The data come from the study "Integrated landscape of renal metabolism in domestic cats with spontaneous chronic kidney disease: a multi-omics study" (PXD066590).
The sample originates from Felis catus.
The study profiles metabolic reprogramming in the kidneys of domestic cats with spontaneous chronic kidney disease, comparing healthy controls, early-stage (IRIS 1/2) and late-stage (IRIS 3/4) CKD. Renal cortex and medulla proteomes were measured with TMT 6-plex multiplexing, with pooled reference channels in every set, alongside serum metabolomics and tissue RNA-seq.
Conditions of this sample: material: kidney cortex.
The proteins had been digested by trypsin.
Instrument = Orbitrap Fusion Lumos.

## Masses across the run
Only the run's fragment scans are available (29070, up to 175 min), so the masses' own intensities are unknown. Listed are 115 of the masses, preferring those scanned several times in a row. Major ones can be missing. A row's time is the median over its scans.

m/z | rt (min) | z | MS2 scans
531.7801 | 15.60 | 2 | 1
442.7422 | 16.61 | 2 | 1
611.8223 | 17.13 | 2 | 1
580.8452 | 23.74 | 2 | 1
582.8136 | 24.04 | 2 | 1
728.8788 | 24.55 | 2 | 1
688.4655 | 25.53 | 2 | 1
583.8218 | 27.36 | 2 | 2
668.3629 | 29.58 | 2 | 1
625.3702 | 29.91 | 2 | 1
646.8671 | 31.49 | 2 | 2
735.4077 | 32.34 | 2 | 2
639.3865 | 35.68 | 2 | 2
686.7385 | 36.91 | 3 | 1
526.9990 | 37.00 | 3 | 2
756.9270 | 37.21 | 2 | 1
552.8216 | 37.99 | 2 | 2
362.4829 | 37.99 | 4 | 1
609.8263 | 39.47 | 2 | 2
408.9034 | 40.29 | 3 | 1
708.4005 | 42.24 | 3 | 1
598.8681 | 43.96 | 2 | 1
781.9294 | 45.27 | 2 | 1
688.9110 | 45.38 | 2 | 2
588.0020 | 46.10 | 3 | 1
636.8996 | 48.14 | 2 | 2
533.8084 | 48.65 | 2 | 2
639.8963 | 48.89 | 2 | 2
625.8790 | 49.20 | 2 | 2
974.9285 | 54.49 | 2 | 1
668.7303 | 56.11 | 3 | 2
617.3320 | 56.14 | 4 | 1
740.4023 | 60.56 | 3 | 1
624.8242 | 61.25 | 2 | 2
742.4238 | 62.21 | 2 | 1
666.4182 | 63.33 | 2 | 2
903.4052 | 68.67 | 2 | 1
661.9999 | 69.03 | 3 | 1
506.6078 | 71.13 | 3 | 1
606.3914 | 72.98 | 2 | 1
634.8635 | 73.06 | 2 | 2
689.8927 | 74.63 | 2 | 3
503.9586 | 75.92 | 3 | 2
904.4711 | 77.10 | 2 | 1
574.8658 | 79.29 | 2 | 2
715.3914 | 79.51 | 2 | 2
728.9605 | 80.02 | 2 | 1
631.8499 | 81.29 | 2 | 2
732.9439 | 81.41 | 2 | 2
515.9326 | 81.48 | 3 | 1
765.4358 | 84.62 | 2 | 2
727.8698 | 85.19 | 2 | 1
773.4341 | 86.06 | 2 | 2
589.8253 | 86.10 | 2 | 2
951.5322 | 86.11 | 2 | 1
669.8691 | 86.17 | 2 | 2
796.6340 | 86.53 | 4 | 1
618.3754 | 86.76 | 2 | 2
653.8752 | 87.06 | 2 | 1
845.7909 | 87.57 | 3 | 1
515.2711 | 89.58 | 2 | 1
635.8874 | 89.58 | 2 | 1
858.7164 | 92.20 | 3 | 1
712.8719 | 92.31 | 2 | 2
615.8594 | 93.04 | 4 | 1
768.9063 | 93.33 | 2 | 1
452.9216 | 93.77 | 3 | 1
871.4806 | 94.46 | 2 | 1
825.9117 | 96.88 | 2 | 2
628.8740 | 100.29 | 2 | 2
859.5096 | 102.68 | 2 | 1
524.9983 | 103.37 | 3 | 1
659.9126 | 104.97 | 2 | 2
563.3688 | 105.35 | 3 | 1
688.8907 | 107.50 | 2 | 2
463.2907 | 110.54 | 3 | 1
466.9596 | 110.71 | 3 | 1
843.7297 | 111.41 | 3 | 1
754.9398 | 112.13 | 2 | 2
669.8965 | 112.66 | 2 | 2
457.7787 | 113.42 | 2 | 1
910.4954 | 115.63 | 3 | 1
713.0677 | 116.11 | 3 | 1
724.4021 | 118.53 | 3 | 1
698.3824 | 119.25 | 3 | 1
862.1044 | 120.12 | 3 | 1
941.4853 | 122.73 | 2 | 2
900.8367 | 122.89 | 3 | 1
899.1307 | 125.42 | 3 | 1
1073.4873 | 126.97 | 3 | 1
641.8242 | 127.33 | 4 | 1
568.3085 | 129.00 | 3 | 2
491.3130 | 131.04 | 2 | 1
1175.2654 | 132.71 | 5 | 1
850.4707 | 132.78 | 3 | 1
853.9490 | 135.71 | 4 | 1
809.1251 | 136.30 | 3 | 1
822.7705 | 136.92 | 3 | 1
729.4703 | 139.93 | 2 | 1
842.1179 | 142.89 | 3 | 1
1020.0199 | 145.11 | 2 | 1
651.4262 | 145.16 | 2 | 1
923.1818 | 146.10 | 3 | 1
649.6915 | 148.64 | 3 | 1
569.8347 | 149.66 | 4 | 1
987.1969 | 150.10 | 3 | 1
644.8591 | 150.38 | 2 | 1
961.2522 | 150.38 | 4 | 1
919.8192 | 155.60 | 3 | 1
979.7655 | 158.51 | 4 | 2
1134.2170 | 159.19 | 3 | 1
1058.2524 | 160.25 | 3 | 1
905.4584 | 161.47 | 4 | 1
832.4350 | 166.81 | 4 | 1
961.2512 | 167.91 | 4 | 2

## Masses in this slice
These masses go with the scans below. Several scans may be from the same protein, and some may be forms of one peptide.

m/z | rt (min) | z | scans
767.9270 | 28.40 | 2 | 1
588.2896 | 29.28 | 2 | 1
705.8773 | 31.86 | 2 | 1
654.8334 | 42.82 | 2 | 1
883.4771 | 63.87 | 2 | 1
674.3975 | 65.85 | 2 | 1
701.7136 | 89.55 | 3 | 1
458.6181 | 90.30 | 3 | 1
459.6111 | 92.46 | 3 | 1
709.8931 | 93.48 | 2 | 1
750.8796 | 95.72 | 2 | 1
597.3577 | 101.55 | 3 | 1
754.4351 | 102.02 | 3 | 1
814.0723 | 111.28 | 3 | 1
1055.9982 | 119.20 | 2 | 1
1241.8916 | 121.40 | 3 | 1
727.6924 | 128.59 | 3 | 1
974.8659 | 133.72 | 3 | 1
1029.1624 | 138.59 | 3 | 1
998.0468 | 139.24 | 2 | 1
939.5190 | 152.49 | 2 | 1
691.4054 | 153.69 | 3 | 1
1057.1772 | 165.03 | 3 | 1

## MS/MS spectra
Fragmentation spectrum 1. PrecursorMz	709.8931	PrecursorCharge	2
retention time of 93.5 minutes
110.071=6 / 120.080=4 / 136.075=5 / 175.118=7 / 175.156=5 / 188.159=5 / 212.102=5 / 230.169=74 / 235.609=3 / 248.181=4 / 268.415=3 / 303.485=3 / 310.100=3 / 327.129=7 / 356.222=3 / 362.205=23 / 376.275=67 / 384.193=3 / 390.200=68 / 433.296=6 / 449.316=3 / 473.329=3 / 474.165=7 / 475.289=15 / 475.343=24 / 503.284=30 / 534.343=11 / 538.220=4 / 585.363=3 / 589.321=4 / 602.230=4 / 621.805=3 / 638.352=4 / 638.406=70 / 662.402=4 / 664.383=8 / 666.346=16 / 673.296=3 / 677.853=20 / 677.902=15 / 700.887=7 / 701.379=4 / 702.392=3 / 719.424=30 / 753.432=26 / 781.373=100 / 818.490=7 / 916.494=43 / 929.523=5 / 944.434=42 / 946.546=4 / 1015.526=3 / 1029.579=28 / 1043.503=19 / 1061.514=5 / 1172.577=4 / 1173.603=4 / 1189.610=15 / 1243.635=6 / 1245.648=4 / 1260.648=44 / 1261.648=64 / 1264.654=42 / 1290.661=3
First choice: (tmt)-C(cam)IYDYVK(tmt) (confident, 99%)
Protein: Cubilin (CUBN, A0ABI7YTC7)
Fragment matches:
imm(Y)	136.075
cleaved tag	230.169
a1+	362.205
y1+	376.275
b1+	390.200
a2+	475.289
y2+	475.343
b2+	503.284
a3+	638.352
y3+	638.406
b3+	666.346
prec-H2O++	700.887
prec-NH3++	701.379
y4+	753.432
b4+	781.373
y5+	916.494
b5+	944.434
y6+	1029.579
b6+	1043.503

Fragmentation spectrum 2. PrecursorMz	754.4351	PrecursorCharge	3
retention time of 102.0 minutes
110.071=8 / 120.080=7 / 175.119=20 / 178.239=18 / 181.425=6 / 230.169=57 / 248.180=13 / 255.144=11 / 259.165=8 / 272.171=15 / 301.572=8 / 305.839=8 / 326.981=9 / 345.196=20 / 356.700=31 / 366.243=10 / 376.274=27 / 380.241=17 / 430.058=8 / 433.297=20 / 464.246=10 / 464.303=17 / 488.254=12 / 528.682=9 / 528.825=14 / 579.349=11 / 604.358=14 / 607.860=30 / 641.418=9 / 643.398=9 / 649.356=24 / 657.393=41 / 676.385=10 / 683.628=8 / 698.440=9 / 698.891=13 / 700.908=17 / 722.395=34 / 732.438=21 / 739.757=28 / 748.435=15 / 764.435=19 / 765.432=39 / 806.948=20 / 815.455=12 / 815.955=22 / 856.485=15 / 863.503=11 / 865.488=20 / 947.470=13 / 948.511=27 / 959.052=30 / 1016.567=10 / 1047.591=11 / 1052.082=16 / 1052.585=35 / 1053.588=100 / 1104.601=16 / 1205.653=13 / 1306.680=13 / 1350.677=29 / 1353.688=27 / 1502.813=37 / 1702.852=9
First choice: (tmt)-N(deam)GK(tmt)PVTTGVSETVFLPR (confident, 99%)
Protein: MHC class II antigen alpha chain (Feca-DRA, C6ZK73)
Fragment matches:
imm(F)	120.080
y1+	175.119
cleaved tag	230.169
y2-NH3+	255.144
y2+	272.171
b1+	345.196
b3++	380.241
b6++	528.825
b7++	579.349
b8++	607.860
b9++	657.393
b10++	700.908
y6+	732.438
prec-H2O+++	748.435
b11++	765.432
b12-H2O++	806.948
b12++	815.955
b13-H2O++	856.485
b13++	865.488
y8+	948.511
y16++	959.052
y10+	1104.601
y11+	1205.653
y14+	1502.813

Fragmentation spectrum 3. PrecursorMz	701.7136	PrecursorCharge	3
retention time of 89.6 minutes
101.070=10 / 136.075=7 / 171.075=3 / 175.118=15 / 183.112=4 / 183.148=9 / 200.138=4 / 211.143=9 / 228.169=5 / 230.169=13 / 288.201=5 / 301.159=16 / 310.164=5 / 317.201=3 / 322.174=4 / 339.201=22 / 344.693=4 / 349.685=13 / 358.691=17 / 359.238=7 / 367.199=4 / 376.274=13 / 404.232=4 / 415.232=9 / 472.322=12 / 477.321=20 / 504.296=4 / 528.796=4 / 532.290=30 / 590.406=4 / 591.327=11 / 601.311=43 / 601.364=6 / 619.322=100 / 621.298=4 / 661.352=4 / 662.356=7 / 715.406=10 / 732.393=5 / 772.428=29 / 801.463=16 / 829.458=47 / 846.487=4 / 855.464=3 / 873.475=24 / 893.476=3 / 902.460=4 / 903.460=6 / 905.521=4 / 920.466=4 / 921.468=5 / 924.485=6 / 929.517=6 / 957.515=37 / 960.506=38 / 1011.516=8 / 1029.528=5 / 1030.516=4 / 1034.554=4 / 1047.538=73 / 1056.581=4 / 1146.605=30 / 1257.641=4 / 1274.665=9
First choice: (tmt)-SSQSPLQVSSTGNELAIR (confident, 99%)
Protein: Cubilin (CUBN, A0ABI7YTC7)
Fragment matches:
imm(Q)	101.070
y1+	175.118
internal PL-CO	183.148
internal PL	211.143
cleaved tag	230.169
y2+	288.201
b1+	317.201
internal PLQ	339.201
y3+	359.238
b2+	404.232
y4+	472.322
a3+	504.296
b3+	532.290
a4+	591.327
b4-H2O+	601.311
y5+	601.364
b4+	619.322
y6+	715.406
y7+	772.428
a6+	801.463
b6+	829.458
y8-H2O+	855.464
y8+	873.475
a7+	929.517
b7+	957.515
y9+	960.506
y10-H2O+	1029.528
y10-NH3+	1030.516
y10+	1047.538
b8+	1056.581
y11+	1146.605
y12-NH3+	1257.641
y12+	1274.665

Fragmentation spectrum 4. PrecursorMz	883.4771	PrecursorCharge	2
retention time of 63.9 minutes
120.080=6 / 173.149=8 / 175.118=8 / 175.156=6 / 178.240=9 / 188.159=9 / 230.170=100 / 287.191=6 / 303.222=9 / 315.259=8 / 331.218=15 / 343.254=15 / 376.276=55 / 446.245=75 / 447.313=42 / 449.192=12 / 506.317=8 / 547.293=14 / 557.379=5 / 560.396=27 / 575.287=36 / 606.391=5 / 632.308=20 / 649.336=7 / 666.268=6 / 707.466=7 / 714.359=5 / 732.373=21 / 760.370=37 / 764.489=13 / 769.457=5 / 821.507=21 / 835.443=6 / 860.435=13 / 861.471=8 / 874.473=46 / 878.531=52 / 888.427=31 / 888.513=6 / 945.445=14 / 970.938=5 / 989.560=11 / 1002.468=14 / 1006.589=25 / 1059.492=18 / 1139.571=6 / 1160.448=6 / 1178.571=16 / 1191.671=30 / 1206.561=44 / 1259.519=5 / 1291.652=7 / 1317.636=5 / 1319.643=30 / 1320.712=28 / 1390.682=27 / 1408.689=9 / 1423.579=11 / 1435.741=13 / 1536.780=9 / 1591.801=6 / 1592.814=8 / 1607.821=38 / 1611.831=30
First choice: (tmt)-TDEGQQGGGFLAK(tmt) (confident, 99%)
Protein: Cubilin (CUBN, A0ABI7YTC7)
Fragment matches:
imm(F)	120.080
cleaved tag	230.170
a1+	303.222
b1+	331.218
y1+	376.276
b2+	446.245
y2+	447.313
a3+	547.293
y3+	560.396
b3+	575.287
b4+	632.308
y4+	707.466
a5+	732.373
b5+	760.370
y5+	764.489
y6+	821.507
a6+	860.435
prec-H2O++	874.473
y7+	878.531
b6+	888.427
b7+	945.445
y8-NH3+	989.560
b8+	1002.468
y8+	1006.589
b9+	1059.492
a10+	1178.571
y10+	1191.671
b10+	1206.561
a11+	1291.652
b11+	1319.643
y11+	1320.712
b12+	1390.682
y12+	1435.741

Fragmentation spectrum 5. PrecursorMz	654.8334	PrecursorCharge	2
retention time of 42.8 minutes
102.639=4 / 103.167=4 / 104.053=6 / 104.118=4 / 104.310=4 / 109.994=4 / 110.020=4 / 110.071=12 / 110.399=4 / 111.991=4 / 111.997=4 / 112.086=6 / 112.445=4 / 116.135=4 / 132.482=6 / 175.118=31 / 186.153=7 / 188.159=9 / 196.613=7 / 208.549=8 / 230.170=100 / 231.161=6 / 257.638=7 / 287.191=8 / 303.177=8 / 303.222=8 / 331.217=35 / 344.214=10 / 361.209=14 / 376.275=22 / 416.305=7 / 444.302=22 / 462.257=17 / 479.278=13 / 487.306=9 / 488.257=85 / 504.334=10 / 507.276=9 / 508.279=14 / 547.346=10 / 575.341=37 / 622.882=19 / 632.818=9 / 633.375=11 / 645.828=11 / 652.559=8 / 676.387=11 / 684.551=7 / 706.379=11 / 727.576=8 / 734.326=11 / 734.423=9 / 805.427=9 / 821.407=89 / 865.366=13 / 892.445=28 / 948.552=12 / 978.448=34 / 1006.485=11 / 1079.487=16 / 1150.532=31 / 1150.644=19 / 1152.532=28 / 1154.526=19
First choice: (tmt)-TLMMDANQR (confident, 99%)
Protein: L-fuconate dehydratase (ENOSF1, A0ABI7WES6)
Fragment matches:
imm(M)	104.053
imm(R-NH3)	112.086
y1+	175.118
cleaved tag	230.170
y2+	303.177
a1+	303.222
b1+	331.217
a2+	416.305
b2+	444.302
y4+	488.257
a3+	547.346
b3+	575.341
prec-H2O++	645.828
b4+	706.379
y6+	734.326
b5+	821.407
y7+	865.366
b6+	892.445
y8+	978.448
b7+	1006.485

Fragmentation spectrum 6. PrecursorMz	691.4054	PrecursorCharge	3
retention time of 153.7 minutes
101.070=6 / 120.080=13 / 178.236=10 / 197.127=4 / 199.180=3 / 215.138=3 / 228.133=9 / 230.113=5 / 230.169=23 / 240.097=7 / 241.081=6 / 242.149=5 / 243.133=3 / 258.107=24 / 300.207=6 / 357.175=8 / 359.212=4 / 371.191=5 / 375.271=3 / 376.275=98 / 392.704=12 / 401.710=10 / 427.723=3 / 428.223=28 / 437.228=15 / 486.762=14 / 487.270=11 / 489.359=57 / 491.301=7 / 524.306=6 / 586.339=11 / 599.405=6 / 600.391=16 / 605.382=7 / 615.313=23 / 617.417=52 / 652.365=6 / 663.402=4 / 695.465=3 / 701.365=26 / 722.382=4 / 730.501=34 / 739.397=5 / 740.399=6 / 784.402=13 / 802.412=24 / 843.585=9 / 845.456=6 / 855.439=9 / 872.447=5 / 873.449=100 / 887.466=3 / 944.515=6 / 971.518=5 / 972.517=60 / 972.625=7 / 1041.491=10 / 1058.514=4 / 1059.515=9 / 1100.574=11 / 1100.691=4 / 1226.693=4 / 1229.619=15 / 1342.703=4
First choice: (tmt)-EQVDTAVQELLQLK(tmt) (confident, 99%)
Protein: Glutamate--tRNA ligase (EPRS1, A0ABI7W2Q3)
Fragment matches:
imm(Q)	101.070
internal EL-CO	215.138
internal QV	228.133
internal QE-CO	230.113
cleaved tag	230.169
internal QE-H2O	240.097
internal LQ	242.149
internal EL	243.133
internal QE	258.107
internal VQE	357.175
b1+	359.212
internal QEL	371.191
y1+	376.275
b2+	487.270
y2+	489.359
b3+	586.339
y3-H2O+	599.405
y3+	617.417
b4+	701.365
y4+	730.501
b5-H2O+	784.402
b5+	802.412
y5+	843.585
a6+	845.456
b6-H2O+	855.439
b6+	873.449
b7+	972.517
y6+	972.625
b8+	1100.574
y7+	1100.691
b9+	1229.619
b10+	1342.703

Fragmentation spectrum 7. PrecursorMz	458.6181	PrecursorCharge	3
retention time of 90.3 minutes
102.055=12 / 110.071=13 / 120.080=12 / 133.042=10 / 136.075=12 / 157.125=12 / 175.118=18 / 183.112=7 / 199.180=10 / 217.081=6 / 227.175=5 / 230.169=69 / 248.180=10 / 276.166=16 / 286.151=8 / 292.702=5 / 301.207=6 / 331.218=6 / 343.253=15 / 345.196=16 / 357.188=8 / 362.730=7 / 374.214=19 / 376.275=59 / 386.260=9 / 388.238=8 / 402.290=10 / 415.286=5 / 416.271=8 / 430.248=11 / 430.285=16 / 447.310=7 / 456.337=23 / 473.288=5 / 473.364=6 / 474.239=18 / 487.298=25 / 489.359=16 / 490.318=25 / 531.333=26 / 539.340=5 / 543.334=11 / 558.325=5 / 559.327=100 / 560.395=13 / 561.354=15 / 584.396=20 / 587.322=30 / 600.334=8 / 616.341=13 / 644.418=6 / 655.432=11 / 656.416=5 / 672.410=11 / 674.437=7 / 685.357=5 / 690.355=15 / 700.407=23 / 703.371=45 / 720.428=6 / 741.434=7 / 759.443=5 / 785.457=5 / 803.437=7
First choice: (tmt)-DEILLANK(tmt) (confident, 99%)
Protein: Delta-1-pyrroline-5-carboxylate synthase (ALDH18A1, A0ABI7WVH9)
Fragment matches:
imm(E)	102.055
cleaved tag	230.169
b1+	345.196
y1+	376.275
y2-NH3+	473.288
b2+	474.239
y2+	490.318
a3+	559.327
y3+	561.354
b3+	587.322
a4+	672.410
y4+	674.437
b4+	700.407

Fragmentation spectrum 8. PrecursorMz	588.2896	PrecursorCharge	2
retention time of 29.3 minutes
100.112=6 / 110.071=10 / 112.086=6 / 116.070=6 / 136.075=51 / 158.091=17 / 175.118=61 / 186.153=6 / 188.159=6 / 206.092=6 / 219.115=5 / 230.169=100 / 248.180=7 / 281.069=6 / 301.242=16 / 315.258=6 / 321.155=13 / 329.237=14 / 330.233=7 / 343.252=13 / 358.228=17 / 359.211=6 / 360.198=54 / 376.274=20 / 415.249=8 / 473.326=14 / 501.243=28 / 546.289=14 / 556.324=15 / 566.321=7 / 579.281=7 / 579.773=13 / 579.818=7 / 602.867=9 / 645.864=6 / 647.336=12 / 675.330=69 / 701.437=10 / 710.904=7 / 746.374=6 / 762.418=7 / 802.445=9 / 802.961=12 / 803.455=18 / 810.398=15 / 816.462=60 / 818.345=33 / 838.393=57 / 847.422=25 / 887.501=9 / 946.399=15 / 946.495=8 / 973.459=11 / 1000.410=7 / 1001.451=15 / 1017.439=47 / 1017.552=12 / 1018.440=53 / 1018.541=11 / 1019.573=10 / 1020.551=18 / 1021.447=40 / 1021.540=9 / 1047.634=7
First choice: (tmt)-QGMEYYR (confident, 98%)
Protein: Acylamino-acid-releasing enzyme (RNF123, A0ABI7ZM50)
Fragment matches:
imm(R-NH3)	112.086
imm(Y)	136.075
y1-NH3+	158.091
y1+	175.118
cleaved tag	230.169
y2-NH3+	321.155
a1+	330.233
b1+	358.228
b2+	415.249
y3+	501.243
b3+	546.289
prec-H2O++	579.281
prec-NH3++	579.773
a4+	647.336
b4+	675.330
a5+	810.398
y6+	818.345
b5+	838.393
a6+	973.459
b6+	1001.451

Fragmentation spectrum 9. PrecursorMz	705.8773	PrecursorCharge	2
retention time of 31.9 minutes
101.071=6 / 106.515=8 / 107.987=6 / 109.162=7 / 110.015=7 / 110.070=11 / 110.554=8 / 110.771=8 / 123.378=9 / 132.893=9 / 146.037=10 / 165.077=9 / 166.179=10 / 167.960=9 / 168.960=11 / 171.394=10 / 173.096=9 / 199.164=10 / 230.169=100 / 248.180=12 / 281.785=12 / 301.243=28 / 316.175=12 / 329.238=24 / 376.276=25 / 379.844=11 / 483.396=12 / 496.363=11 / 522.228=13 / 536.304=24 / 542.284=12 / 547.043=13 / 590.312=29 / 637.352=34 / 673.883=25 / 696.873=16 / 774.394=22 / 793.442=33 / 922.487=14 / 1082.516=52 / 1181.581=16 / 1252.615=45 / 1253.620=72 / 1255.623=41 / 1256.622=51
First choice: (tmt)-VC(cam)EGVTC(cam)K(tmt) (confident, 99%)
Protein: Complement C5 (C5, A0ABI7X0N2)
Fragment matches:
cleaved tag	230.169
a1+	301.243
b1+	329.238
y1+	376.276
y2+	536.304
a3+	590.312
y3+	637.352
prec-H2O++	696.873
b5+	774.394
y5+	793.442
y6+	922.487
y7+	1082.516

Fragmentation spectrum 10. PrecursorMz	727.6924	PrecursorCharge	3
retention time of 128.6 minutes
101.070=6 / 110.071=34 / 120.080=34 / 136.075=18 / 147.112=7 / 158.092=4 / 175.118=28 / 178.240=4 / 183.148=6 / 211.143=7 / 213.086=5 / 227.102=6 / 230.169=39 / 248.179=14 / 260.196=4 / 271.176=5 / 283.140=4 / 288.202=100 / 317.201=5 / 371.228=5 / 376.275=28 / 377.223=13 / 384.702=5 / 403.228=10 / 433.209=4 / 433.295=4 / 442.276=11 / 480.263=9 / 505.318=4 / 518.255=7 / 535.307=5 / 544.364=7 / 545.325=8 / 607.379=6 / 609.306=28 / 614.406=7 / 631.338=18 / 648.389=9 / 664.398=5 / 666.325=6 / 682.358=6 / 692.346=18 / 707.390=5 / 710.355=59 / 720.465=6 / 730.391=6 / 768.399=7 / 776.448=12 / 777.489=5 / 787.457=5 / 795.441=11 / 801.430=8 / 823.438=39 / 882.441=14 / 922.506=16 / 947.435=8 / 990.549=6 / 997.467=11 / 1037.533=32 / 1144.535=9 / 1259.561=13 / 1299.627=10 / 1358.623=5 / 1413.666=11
First choice: (tmt)-SYETLVDFDNHLDDIR (confident, 99%)
Protein: MPN domain-containing protein (EMC8, A0ABI7WGR1)
Fragment matches:
imm(H)	110.071
imm(F)	120.080
imm(Y)	136.075
y1-NH3+	158.092
y1+	175.118
cleaved tag	230.169
y2-NH3+	271.176
y2+	288.202
b1+	317.201
y6++	384.702
y3+	403.228
y7-NH3++	433.209
b2+	480.263
y4+	518.255
b3+	609.306
y5+	631.338
a4+	682.358
b4-H2O+	692.346
b4+	710.355
y6+	768.399
a5+	795.441
b5+	823.438
y7+	882.441
b6+	922.506
b14++	947.435
y8+	997.467
b7+	1037.533
y9+	1144.535
y10+	1259.561
b9+	1299.627
y11+	1358.623
b10+	1413.666

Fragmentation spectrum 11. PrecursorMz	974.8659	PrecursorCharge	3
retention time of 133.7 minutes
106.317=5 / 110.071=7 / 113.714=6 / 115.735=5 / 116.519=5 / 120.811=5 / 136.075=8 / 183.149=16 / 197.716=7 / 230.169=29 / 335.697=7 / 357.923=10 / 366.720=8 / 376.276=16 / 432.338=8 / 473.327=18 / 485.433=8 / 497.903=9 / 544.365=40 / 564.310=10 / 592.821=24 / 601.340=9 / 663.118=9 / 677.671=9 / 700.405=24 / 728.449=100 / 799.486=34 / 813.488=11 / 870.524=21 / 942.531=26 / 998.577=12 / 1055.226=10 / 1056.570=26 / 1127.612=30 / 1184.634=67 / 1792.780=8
First choice: (tmt)-EIEVLENAGPLTTAAGEGAAAPSPAK(tmt) (confident, 99%)
Protein: Paralemmin-1 (PALM, A0ABI8A3Z7)
Fragment matches:
cleaved tag	230.169
y1+	376.276
y3+	544.365
y10++	564.310
y11++	592.821
b3+	601.340
b4+	700.405
y5+	728.449
y6+	799.486
b5+	813.488
y7+	870.524
b6+	942.531
y9+	998.577
b7+	1056.570
b8+	1127.612
b9+	1184.634

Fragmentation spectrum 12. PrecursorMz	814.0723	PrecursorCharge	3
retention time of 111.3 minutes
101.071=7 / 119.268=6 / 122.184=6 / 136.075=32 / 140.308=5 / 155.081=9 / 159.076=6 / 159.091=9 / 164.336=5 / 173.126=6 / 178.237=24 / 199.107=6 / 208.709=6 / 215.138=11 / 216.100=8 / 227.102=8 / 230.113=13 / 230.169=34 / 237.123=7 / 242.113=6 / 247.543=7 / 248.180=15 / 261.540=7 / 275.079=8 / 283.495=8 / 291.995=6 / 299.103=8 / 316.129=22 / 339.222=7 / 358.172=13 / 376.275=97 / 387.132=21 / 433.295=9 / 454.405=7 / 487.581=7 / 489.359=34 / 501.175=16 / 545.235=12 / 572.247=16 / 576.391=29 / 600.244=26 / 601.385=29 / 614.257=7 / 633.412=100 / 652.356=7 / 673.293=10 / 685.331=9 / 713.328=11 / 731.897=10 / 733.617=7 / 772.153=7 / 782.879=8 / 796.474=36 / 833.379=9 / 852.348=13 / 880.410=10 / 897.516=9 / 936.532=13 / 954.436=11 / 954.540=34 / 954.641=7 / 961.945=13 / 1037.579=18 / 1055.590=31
First choice: WETQQPEC(cam)GGVLTGTYGSIK(tmt) (confident, 99%)
Protein: Cubilin (CUBN, A0ABI7YTC7)
Fragment matches:
imm(Q)	101.071
imm(Y)	136.075
internal TG	159.076
imm(W)	159.091
internal PE-CO	199.107
internal LT	215.138
internal PE	227.102
internal TQ	230.113
cleaved tag	230.169
internal C(cam)GG	275.079
b2+	316.129
internal TQQ	358.172
y1+	376.275
internal PEC(cam)	387.132
y2+	489.359
internal PEC(cam)GG	501.175
b4+	545.235
y3+	576.391
internal PEC(cam)GGV	600.244
y4+	633.412
b5+	673.293
y5+	796.474
y6+	897.516
y7-H2O+	936.532
y7+	954.540
y8-H2O+	1037.579
y8+	1055.590

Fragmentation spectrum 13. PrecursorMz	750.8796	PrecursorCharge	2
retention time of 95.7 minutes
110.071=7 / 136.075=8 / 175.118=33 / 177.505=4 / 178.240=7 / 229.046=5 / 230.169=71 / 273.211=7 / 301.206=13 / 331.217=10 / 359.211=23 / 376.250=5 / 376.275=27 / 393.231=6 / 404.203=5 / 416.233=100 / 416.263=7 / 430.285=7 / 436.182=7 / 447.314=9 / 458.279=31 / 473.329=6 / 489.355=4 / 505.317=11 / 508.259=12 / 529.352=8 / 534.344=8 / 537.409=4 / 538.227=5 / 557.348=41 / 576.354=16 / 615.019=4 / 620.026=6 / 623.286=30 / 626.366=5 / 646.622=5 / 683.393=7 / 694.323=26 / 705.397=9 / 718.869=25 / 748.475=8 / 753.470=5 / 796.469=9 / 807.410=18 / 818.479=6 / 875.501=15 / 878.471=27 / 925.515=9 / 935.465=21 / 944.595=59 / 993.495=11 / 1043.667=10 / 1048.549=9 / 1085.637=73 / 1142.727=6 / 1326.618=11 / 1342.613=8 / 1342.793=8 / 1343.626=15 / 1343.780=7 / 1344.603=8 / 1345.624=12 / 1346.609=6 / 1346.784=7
First choice: (tmt)-YDDAIQLYDR (confident, 99%)
Protein: ER membrane protein complex subunit 2 (EMC2, A0ABI7WE82)
Fragment matches:
imm(Y)	136.075
y1+	175.118
cleaved tag	230.169
b1+	393.231
y3-NH3+	436.182
b2+	508.259
b3+	623.286
b4+	694.323
b5+	807.410
y7+	878.471
b6+	935.465
y8+	993.495
b7+	1048.549

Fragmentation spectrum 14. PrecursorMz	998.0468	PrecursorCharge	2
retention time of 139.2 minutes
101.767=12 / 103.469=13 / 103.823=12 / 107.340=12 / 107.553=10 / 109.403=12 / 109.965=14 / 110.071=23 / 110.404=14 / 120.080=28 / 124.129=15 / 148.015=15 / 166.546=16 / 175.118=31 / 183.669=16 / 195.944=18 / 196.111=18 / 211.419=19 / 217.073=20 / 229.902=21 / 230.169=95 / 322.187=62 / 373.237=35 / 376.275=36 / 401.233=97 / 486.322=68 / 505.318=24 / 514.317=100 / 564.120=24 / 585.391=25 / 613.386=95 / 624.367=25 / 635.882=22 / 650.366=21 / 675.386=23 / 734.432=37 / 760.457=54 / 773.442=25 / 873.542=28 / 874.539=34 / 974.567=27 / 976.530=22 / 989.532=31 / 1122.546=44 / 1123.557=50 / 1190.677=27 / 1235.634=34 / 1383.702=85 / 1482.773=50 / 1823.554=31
First choice: (tmt)-GNLVFLTGSAQNIEFR (fairly confident, 90%)
Protein: Cubilin (CUBN, A0ABI7YTC7)
Fragment matches:
imm(F)	120.080
y1+	175.118
cleaved tag	230.169
y2+	322.187
a2+	373.237
b2+	401.233
a3+	486.322
b3+	514.317
a4+	585.391
b4+	613.386
b5+	760.457
b6+	873.542
prec-NH3++	989.532
y10+	1122.546
y10+ 13C	1123.557
y11+	1235.634

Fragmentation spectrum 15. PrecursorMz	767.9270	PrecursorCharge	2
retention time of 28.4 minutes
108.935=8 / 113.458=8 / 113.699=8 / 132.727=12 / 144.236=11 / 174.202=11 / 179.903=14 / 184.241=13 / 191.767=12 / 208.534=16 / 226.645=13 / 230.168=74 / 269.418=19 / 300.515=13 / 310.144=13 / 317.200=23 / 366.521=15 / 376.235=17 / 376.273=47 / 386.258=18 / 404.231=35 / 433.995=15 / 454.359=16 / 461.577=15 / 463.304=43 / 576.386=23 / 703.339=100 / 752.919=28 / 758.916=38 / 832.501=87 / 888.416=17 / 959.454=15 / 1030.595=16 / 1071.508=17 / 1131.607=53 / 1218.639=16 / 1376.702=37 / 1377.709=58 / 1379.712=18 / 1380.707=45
First choice: (tmt)-SSPGQISGESK(tmt) (fairly confident, 90%)
Protein: Sodium voltage-gated channel alpha subunit 7 (SCN7A, A0ABI7ZR94)
Fragment matches:
cleaved tag	230.168
b1+	317.200
a2+	376.235
y1+	376.273
b2+	404.231
y2+	463.304
prec-H2O++	758.916
y9+	1131.607
y10+	1218.639

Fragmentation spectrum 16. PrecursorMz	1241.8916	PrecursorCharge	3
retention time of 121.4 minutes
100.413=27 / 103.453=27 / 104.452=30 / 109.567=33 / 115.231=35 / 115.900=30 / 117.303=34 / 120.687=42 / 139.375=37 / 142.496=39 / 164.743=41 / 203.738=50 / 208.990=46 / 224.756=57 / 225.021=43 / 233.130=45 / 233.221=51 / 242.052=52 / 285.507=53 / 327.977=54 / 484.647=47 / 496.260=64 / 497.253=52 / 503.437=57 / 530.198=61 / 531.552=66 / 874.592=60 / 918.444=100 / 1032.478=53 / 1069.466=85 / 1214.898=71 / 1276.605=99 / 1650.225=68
First choice: (tmt)-FESSMEEC(cam)GGDLQGPTGTFTSPNFPNPNPHSR (tentative, 60%)
Protein: Cubilin (CUBN, A0ABI7YTC7), if the peptide is right
Fragment matches:
y4+	496.260
y8+	918.444
b7+	1069.466
y11+	1276.605

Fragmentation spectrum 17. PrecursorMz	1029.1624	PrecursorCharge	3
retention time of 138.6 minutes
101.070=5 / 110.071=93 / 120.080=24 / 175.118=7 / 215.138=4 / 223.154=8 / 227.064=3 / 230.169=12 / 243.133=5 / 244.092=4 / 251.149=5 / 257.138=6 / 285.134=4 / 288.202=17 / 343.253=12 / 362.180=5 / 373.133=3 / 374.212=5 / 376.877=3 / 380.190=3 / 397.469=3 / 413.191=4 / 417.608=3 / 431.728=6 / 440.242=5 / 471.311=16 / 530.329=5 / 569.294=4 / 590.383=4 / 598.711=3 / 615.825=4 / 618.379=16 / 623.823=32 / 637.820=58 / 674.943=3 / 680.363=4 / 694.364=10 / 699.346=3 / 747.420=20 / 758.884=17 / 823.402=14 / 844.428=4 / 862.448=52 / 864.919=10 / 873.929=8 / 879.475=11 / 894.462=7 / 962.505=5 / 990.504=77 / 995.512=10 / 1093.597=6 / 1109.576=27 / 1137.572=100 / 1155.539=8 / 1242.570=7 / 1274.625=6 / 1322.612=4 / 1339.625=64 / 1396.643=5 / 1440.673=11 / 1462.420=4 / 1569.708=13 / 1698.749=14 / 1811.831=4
First choice: (tmt)-LQFEDQFHIEETPSC(cam)TSNYLELR (confident, 99%)
Protein: Cubilin (CUBN, A0ABI7YTC7)
Fragment matches:
imm(Q)	101.070
imm(H)	110.071
imm(F)	120.080
y1+	175.118
internal IE-CO	215.138
internal HI-CO	223.154
cleaved tag	230.169
internal IE	243.133
internal DQ	244.092
internal HI	251.149
internal FH-CO	257.138
internal FH	285.134
y2+	288.202
b1+	343.253
internal HIE-H2O	362.180
internal EDQ	373.133
internal HIE	380.190
internal QFH	413.191
b2+	471.311
y4+	530.329
a3+	590.383
b3+	618.379
b8++	637.820
b9++	694.364
b4+	747.420
b10++	758.884
b11++	823.402
b5-H2O+	844.428
b5+	862.448
b12-H2O++	864.919
b12++	873.929
y7+	894.462
a6+	962.505
b6+	990.504
y8+	995.512
a7+	1109.576
b7+	1137.572
y9+	1155.539
y10+	1242.570
b8+	1274.625
y11-NH3+	1322.612
y11+	1339.625
y12+	1440.673
y13+	1569.708
y14+	1698.749
y15+	1811.831

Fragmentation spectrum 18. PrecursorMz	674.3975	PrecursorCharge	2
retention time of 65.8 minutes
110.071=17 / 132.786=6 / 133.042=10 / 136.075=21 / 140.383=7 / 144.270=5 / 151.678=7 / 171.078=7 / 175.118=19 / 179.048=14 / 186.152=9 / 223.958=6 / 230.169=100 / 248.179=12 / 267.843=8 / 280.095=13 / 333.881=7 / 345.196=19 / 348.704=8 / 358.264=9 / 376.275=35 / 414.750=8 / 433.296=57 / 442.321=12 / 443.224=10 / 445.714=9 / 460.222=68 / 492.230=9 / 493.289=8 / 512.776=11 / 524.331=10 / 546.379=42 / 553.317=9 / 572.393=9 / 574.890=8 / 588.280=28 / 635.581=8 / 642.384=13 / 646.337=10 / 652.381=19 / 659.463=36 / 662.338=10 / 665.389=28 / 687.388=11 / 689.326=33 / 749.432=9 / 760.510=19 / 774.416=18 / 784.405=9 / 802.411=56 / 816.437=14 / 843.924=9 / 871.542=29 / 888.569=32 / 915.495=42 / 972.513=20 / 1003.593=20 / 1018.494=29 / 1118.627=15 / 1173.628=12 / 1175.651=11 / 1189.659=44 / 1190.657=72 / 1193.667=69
First choice: (tmt)-DDQTLLGK(tmt) (confident, 99%)
Protein: Cubilin (CUBN, A0ABI7YTC7)
Fragment matches:
cleaved tag	230.169
b1+	345.196
y1-H2O+	358.264
y1+	376.275
y2+	433.296
b2+	460.222
y3+	546.379
b3+	588.280
y4+	659.463
prec-H2O++	665.389
b4+	689.326
y5+	760.510
a5+	774.416
b5-H2O+	784.405
b5+	802.411
y6-NH3+	871.542
y6+	888.569
b6+	915.495
b7+	972.513
y7+	1003.593

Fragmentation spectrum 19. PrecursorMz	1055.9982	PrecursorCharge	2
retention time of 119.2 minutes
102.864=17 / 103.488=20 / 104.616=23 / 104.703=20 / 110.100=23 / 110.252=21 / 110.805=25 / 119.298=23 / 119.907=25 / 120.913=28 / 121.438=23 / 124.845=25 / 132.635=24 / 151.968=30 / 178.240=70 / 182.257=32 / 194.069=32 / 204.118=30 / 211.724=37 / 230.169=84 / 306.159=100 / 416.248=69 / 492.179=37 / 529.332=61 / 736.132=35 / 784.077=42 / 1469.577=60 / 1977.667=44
First choice: (tmt)-WLLGETSSASQGDEDMR (fairly confident, 90%)
Protein: Paralemmin-1 (PALM, A0ABI8A3Z7)
Fragment matches:
cleaved tag	230.169
y2+	306.159
b1+	416.248
b2+	529.332
y14+	1469.577

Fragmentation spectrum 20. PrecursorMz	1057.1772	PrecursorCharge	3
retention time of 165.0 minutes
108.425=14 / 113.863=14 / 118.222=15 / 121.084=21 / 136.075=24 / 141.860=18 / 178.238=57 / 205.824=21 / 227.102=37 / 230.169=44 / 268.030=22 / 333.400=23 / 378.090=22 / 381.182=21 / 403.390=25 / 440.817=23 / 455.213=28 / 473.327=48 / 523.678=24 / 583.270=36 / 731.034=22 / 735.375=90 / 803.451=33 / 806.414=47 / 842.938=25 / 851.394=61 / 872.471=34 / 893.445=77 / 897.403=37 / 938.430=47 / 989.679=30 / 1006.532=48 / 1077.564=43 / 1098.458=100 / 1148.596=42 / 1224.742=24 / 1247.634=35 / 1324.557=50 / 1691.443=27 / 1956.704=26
First choice: (tmt)-DDYEVSC(cam)PELDQLVEAALSAPGVYGSR (fairly confident, 90%)
Protein: Galactokinase 1 (GALK1, A0ABI8ADJ5)
Fragment matches:
imm(Y)	136.075
internal PE	227.102
cleaved tag	230.169
internal PELD	455.213
internal PELDQ	583.270
y7+	735.375
y8+	806.414
b5+	851.394
y9+	893.445
b6+	938.430
y10+	1006.532
y11+	1077.564
b7+	1098.458
y12+	1148.596
b9+	1324.557

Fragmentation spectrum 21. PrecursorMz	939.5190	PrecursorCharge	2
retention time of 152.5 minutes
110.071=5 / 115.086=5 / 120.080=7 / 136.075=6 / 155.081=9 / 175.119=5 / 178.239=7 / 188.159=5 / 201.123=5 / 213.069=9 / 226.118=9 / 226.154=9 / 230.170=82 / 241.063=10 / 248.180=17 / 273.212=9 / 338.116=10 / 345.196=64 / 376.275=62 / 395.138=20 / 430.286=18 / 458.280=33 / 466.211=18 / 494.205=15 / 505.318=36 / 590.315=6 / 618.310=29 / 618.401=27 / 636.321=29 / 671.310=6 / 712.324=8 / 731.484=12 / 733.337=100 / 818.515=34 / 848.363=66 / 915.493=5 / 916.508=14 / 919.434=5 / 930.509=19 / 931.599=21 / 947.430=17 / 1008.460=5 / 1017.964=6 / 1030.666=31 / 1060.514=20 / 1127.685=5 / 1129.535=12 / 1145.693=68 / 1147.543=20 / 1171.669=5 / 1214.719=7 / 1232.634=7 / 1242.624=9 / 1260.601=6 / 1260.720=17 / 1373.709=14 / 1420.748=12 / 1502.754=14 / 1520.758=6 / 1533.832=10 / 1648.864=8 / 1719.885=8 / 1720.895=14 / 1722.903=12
First choice: (tmt)-DIC(cam)N(deam)DVLSLLEK(tmt) (confident, 99%)
Protein: 14-3-3 domain-containing protein (YWHAZ, A0ABI7YZZ8)
Fragment matches:
internal LS	201.123
cleaved tag	230.170
b1+	345.196
y1+	376.275
a2+	430.286
b2+	458.280
y2+	505.318
a3+	590.315
b3+	618.310
y3+	618.401
y4+	731.484
b4+	733.337
y5+	818.515
b5+	848.363
a6+	919.434
prec-H2O++	930.509
y6+	931.599
b6+	947.430
y7+	1030.666
b7+	1060.514
y8-H2O+	1127.685
b8-H2O+	1129.535
y8+	1145.693
b8+	1147.543
b9-H2O+	1242.624
y9+	1260.720
b10+	1373.709
y10+	1420.748
b11+	1502.754
y11+	1533.832

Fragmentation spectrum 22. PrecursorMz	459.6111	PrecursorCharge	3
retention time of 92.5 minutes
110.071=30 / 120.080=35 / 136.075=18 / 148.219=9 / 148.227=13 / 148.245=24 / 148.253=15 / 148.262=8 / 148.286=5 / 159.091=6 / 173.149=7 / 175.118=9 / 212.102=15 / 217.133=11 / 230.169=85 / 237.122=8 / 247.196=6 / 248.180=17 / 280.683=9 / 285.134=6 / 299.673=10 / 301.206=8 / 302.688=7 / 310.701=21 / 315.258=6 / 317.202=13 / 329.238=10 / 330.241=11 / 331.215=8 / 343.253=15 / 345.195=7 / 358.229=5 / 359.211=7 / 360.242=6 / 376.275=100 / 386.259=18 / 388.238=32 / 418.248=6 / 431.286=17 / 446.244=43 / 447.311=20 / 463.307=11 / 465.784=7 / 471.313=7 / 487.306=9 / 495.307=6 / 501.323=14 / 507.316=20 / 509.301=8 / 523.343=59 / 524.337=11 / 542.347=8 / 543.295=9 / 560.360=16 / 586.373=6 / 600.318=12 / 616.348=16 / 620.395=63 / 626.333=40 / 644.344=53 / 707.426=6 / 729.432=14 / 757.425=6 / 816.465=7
First choice: (tmt)-SEPTIPFK(tmt) (confident, 99%)
Protein: Glutamate--tRNA ligase (EPRS1, A0ABI7W2Q3)
Fragment matches:
imm(F)	120.080
cleaved tag	230.169
y3++	310.701
b1+	317.202
y1+	376.275
a2+	418.248
b2+	446.244
y2+	523.343
b3+	543.295
a4+	616.348
y3+	620.395
b4-H2O+	626.333
b4+	644.344
a5+	729.432
b5+	757.425

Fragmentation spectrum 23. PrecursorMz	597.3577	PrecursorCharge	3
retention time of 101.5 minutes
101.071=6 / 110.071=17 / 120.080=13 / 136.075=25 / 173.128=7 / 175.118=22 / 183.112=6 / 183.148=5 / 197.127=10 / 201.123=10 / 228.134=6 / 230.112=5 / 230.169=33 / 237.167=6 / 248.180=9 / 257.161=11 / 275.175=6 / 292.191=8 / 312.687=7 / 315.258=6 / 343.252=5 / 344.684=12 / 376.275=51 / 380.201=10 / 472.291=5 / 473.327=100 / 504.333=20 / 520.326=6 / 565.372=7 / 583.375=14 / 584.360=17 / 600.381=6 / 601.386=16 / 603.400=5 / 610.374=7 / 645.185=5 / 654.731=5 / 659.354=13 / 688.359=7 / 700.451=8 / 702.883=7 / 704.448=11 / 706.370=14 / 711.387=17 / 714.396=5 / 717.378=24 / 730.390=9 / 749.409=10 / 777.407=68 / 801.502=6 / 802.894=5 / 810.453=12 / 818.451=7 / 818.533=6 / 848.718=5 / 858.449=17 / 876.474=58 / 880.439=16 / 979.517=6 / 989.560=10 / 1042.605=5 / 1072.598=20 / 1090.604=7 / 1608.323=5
First choice: (tmt)-FQNSAVLTVQPK(tmt) (confident, 99%)
Protein: Complement C5 (C5, A0ABI7X0N2)
Fragment matches:
imm(Q)	101.071
imm(F)	120.080
internal TV-CO	173.128
internal TV-H2O	183.112
internal TV	201.123
internal VQ	228.134
cleaved tag	230.169
y2++	237.167
y1+	376.275
y2+	473.327
y3-H2O+	583.375
y3-NH3+	584.360
y3+	601.386
b4-H2O+	688.359
y4+	700.451
b4+	706.370
a5+	749.409
b5+	777.407
y5+	801.502
b6+	876.474
b7+	989.560
b8-H2O+	1072.598
b8+	1090.604

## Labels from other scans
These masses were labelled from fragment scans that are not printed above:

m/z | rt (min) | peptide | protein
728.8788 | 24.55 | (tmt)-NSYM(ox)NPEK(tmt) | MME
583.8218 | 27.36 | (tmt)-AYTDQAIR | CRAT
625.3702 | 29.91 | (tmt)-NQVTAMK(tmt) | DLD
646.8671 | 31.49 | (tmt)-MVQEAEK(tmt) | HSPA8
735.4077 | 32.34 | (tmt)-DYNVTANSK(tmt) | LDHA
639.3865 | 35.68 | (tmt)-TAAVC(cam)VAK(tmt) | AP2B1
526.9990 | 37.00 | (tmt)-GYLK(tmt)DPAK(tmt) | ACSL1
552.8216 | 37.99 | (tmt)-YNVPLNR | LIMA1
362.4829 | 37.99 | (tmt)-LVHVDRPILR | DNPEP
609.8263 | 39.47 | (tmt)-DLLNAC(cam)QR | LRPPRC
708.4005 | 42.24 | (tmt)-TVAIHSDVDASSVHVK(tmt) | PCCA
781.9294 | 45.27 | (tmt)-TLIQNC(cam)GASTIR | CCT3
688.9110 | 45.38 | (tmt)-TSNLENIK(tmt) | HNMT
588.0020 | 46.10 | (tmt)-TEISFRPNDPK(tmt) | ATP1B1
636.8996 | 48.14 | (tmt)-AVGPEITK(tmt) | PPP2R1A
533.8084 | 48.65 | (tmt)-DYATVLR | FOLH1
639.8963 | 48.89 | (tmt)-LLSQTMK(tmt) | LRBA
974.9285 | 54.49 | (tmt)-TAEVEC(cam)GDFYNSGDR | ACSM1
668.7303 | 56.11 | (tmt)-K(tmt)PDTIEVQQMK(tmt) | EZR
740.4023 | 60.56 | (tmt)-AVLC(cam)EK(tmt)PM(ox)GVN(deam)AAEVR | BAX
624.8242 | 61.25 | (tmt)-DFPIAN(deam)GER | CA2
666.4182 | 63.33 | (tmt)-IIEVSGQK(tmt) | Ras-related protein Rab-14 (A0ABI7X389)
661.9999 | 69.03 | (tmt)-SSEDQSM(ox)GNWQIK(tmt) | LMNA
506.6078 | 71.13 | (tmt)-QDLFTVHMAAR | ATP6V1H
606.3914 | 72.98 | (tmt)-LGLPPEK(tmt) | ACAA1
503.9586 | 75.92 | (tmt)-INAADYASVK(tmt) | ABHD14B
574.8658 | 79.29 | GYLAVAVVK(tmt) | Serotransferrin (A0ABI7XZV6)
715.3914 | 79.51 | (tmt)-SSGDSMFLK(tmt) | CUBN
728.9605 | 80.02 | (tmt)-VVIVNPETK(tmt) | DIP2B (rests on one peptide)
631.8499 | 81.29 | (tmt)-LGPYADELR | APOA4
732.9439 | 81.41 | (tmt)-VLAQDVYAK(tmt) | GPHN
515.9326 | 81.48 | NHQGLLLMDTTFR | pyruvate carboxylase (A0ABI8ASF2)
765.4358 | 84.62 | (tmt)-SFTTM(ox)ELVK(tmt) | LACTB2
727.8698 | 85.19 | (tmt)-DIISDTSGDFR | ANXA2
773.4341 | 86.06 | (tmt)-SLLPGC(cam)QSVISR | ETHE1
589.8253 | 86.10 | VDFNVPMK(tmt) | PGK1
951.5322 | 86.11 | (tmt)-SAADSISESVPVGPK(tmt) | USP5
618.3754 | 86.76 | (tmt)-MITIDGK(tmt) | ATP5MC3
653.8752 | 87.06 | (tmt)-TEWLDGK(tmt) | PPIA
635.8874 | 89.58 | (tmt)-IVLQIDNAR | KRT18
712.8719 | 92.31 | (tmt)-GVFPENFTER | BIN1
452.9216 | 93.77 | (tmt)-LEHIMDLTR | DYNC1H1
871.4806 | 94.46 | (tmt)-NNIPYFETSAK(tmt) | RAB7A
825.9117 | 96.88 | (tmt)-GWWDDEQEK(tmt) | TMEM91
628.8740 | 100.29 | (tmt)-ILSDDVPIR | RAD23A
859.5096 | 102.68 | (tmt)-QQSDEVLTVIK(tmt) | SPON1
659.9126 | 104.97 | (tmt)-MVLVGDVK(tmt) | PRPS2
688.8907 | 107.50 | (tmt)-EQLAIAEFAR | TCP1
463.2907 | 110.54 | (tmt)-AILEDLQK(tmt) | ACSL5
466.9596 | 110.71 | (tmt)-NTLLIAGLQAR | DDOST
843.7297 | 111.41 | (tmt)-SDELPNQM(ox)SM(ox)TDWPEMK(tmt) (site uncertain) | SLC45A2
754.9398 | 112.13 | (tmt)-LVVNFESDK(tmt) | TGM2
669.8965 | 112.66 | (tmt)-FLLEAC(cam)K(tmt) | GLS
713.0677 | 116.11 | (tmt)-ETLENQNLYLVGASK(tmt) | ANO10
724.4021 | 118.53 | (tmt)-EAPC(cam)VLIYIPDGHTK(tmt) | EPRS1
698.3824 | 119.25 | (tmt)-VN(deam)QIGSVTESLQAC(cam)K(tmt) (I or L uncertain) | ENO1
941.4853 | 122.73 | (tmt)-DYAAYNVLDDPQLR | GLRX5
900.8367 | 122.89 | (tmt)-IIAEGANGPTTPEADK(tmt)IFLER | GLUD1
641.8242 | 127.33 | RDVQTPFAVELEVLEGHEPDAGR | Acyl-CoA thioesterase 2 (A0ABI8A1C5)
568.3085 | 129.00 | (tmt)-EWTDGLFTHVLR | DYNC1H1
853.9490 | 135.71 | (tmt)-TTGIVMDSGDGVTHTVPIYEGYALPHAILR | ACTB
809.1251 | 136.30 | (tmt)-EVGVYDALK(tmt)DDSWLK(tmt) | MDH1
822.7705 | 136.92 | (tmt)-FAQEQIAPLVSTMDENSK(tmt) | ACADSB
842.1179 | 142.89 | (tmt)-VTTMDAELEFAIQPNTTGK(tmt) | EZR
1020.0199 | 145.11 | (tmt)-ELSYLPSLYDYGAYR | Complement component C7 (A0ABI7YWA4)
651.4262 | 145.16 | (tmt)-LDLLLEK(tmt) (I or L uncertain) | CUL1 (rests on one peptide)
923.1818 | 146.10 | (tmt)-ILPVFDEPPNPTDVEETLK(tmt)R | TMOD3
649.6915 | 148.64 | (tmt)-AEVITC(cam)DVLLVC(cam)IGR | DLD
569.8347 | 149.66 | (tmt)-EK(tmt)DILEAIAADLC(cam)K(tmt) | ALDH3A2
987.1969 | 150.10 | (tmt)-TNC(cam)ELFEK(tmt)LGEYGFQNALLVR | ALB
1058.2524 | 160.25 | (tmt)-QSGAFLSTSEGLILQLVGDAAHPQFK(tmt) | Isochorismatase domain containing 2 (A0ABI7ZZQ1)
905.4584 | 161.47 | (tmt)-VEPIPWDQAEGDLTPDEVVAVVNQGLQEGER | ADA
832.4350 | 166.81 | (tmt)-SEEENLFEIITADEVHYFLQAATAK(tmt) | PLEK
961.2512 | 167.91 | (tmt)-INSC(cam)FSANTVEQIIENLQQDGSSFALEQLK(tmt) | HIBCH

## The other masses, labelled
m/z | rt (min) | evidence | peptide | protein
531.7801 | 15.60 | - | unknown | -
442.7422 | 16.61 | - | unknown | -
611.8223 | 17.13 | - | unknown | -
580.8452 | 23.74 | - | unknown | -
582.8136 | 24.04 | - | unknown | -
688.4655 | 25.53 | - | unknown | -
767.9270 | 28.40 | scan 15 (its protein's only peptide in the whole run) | (tmt)-SSPGQISGESK(tmt) | SCN7A (rests on one peptide)
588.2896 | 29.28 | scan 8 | (tmt)-QGMEYYR | RNF123
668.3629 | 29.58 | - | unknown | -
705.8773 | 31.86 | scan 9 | (tmt)-VC(cam)EGVTC(cam)K(tmt) | Complement C5 (A0ABI7X0N2)
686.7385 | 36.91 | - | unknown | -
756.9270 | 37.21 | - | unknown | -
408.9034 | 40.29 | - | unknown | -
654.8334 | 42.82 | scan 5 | (tmt)-TLMMDANQR | ENOSF1
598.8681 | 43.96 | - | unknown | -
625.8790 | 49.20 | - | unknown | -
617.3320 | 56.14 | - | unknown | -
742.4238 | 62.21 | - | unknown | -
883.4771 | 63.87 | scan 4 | (tmt)-TDEGQQGGGFLAK(tmt) | CUBN
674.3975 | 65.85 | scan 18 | (tmt)-DDQTLLGK(tmt) | CUBN
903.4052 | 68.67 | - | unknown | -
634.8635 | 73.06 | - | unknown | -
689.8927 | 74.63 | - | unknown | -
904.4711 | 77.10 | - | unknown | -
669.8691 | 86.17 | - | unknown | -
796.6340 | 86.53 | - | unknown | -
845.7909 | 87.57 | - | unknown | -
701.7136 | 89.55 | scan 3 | (tmt)-SSQSPLQVSSTGNELAIR | CUBN
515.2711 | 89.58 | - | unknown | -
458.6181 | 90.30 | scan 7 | (tmt)-DEILLANK(tmt) | ALDH18A1
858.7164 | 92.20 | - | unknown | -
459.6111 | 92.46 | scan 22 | (tmt)-SEPTIPFK(tmt) | EPRS1
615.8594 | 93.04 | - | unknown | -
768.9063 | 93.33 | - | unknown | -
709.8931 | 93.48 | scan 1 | (tmt)-C(cam)IYDYVK(tmt) | CUBN
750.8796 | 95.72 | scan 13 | (tmt)-YDDAIQLYDR | EMC2
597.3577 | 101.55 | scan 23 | (tmt)-FQNSAVLTVQPK(tmt) | Complement C5 (A0ABI7X0N2)
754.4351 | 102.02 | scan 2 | (tmt)-N(deam)GK(tmt)PVTTGVSETVFLPR | Feca-DRA
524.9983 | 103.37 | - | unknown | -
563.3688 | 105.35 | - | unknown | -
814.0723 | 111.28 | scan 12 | WETQQPEC(cam)GGVLTGTYGSIK(tmt) | CUBN
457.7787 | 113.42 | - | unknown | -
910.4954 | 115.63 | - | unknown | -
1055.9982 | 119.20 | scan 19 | (tmt)-WLLGETSSASQGDEDMR | PALM
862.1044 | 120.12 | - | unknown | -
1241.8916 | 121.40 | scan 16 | (tmt)-FESSMEEC(cam)GGDLQGPTGTFTSPNFPNPNPHSR (uncertain) | CUBN, if the peptide is right
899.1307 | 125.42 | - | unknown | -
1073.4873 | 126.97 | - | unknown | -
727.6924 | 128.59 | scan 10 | (tmt)-SYETLVDFDNHLDDIR | EMC8
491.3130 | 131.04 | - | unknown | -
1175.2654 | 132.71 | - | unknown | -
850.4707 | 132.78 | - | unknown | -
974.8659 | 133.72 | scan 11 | (tmt)-EIEVLENAGPLTTAAGEGAAAPSPAK(tmt) | PALM
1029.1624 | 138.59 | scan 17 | (tmt)-LQFEDQFHIEETPSC(cam)TSNYLELR | CUBN
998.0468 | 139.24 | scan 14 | (tmt)-GNLVFLTGSAQNIEFR | CUBN
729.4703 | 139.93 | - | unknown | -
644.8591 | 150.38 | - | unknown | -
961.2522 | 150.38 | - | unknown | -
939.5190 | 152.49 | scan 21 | (tmt)-DIC(cam)N(deam)DVLSLLEK(tmt) | YWHAZ
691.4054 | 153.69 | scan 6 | (tmt)-EQVDTAVQELLQLK(tmt) | EPRS1
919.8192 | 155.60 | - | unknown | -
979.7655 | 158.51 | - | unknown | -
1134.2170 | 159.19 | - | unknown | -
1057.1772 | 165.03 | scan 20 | (tmt)-DDYEVSC(cam)PELDQLVEAALSAPGVYGSR | GALK1

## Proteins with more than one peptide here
- Scans 1, 3, 4, 12, 14, 17 and 18: 7 peptides of Cubilin (CUBN, A0ABI7YTC7). These scans cover residues 46-61, 580-599, 766-773, 1258-1270, 1467-1484, 2258-2280 and 3212-3218 of its 3620 residues. Scan 16 may belong here too.
- Scans 6 and 22: 2 peptides of Glutamate--tRNA ligase (EPRS1, A0ABI7W2Q3). These scans cover residues 733-740 and 932-945 of its 1576 residues.
- Scans 9 and 23: 2 peptides of Complement C5 (C5, A0ABI7X0N2). These scans cover residues 79-90 and 1520-1527 of its 1680 residues.
- Scans 11 and 19: 2 peptides of Paralemmin-1 (PALM, A0ABI8A3Z7). These scans cover residues 94-110 and 133-158 of its 438 residues.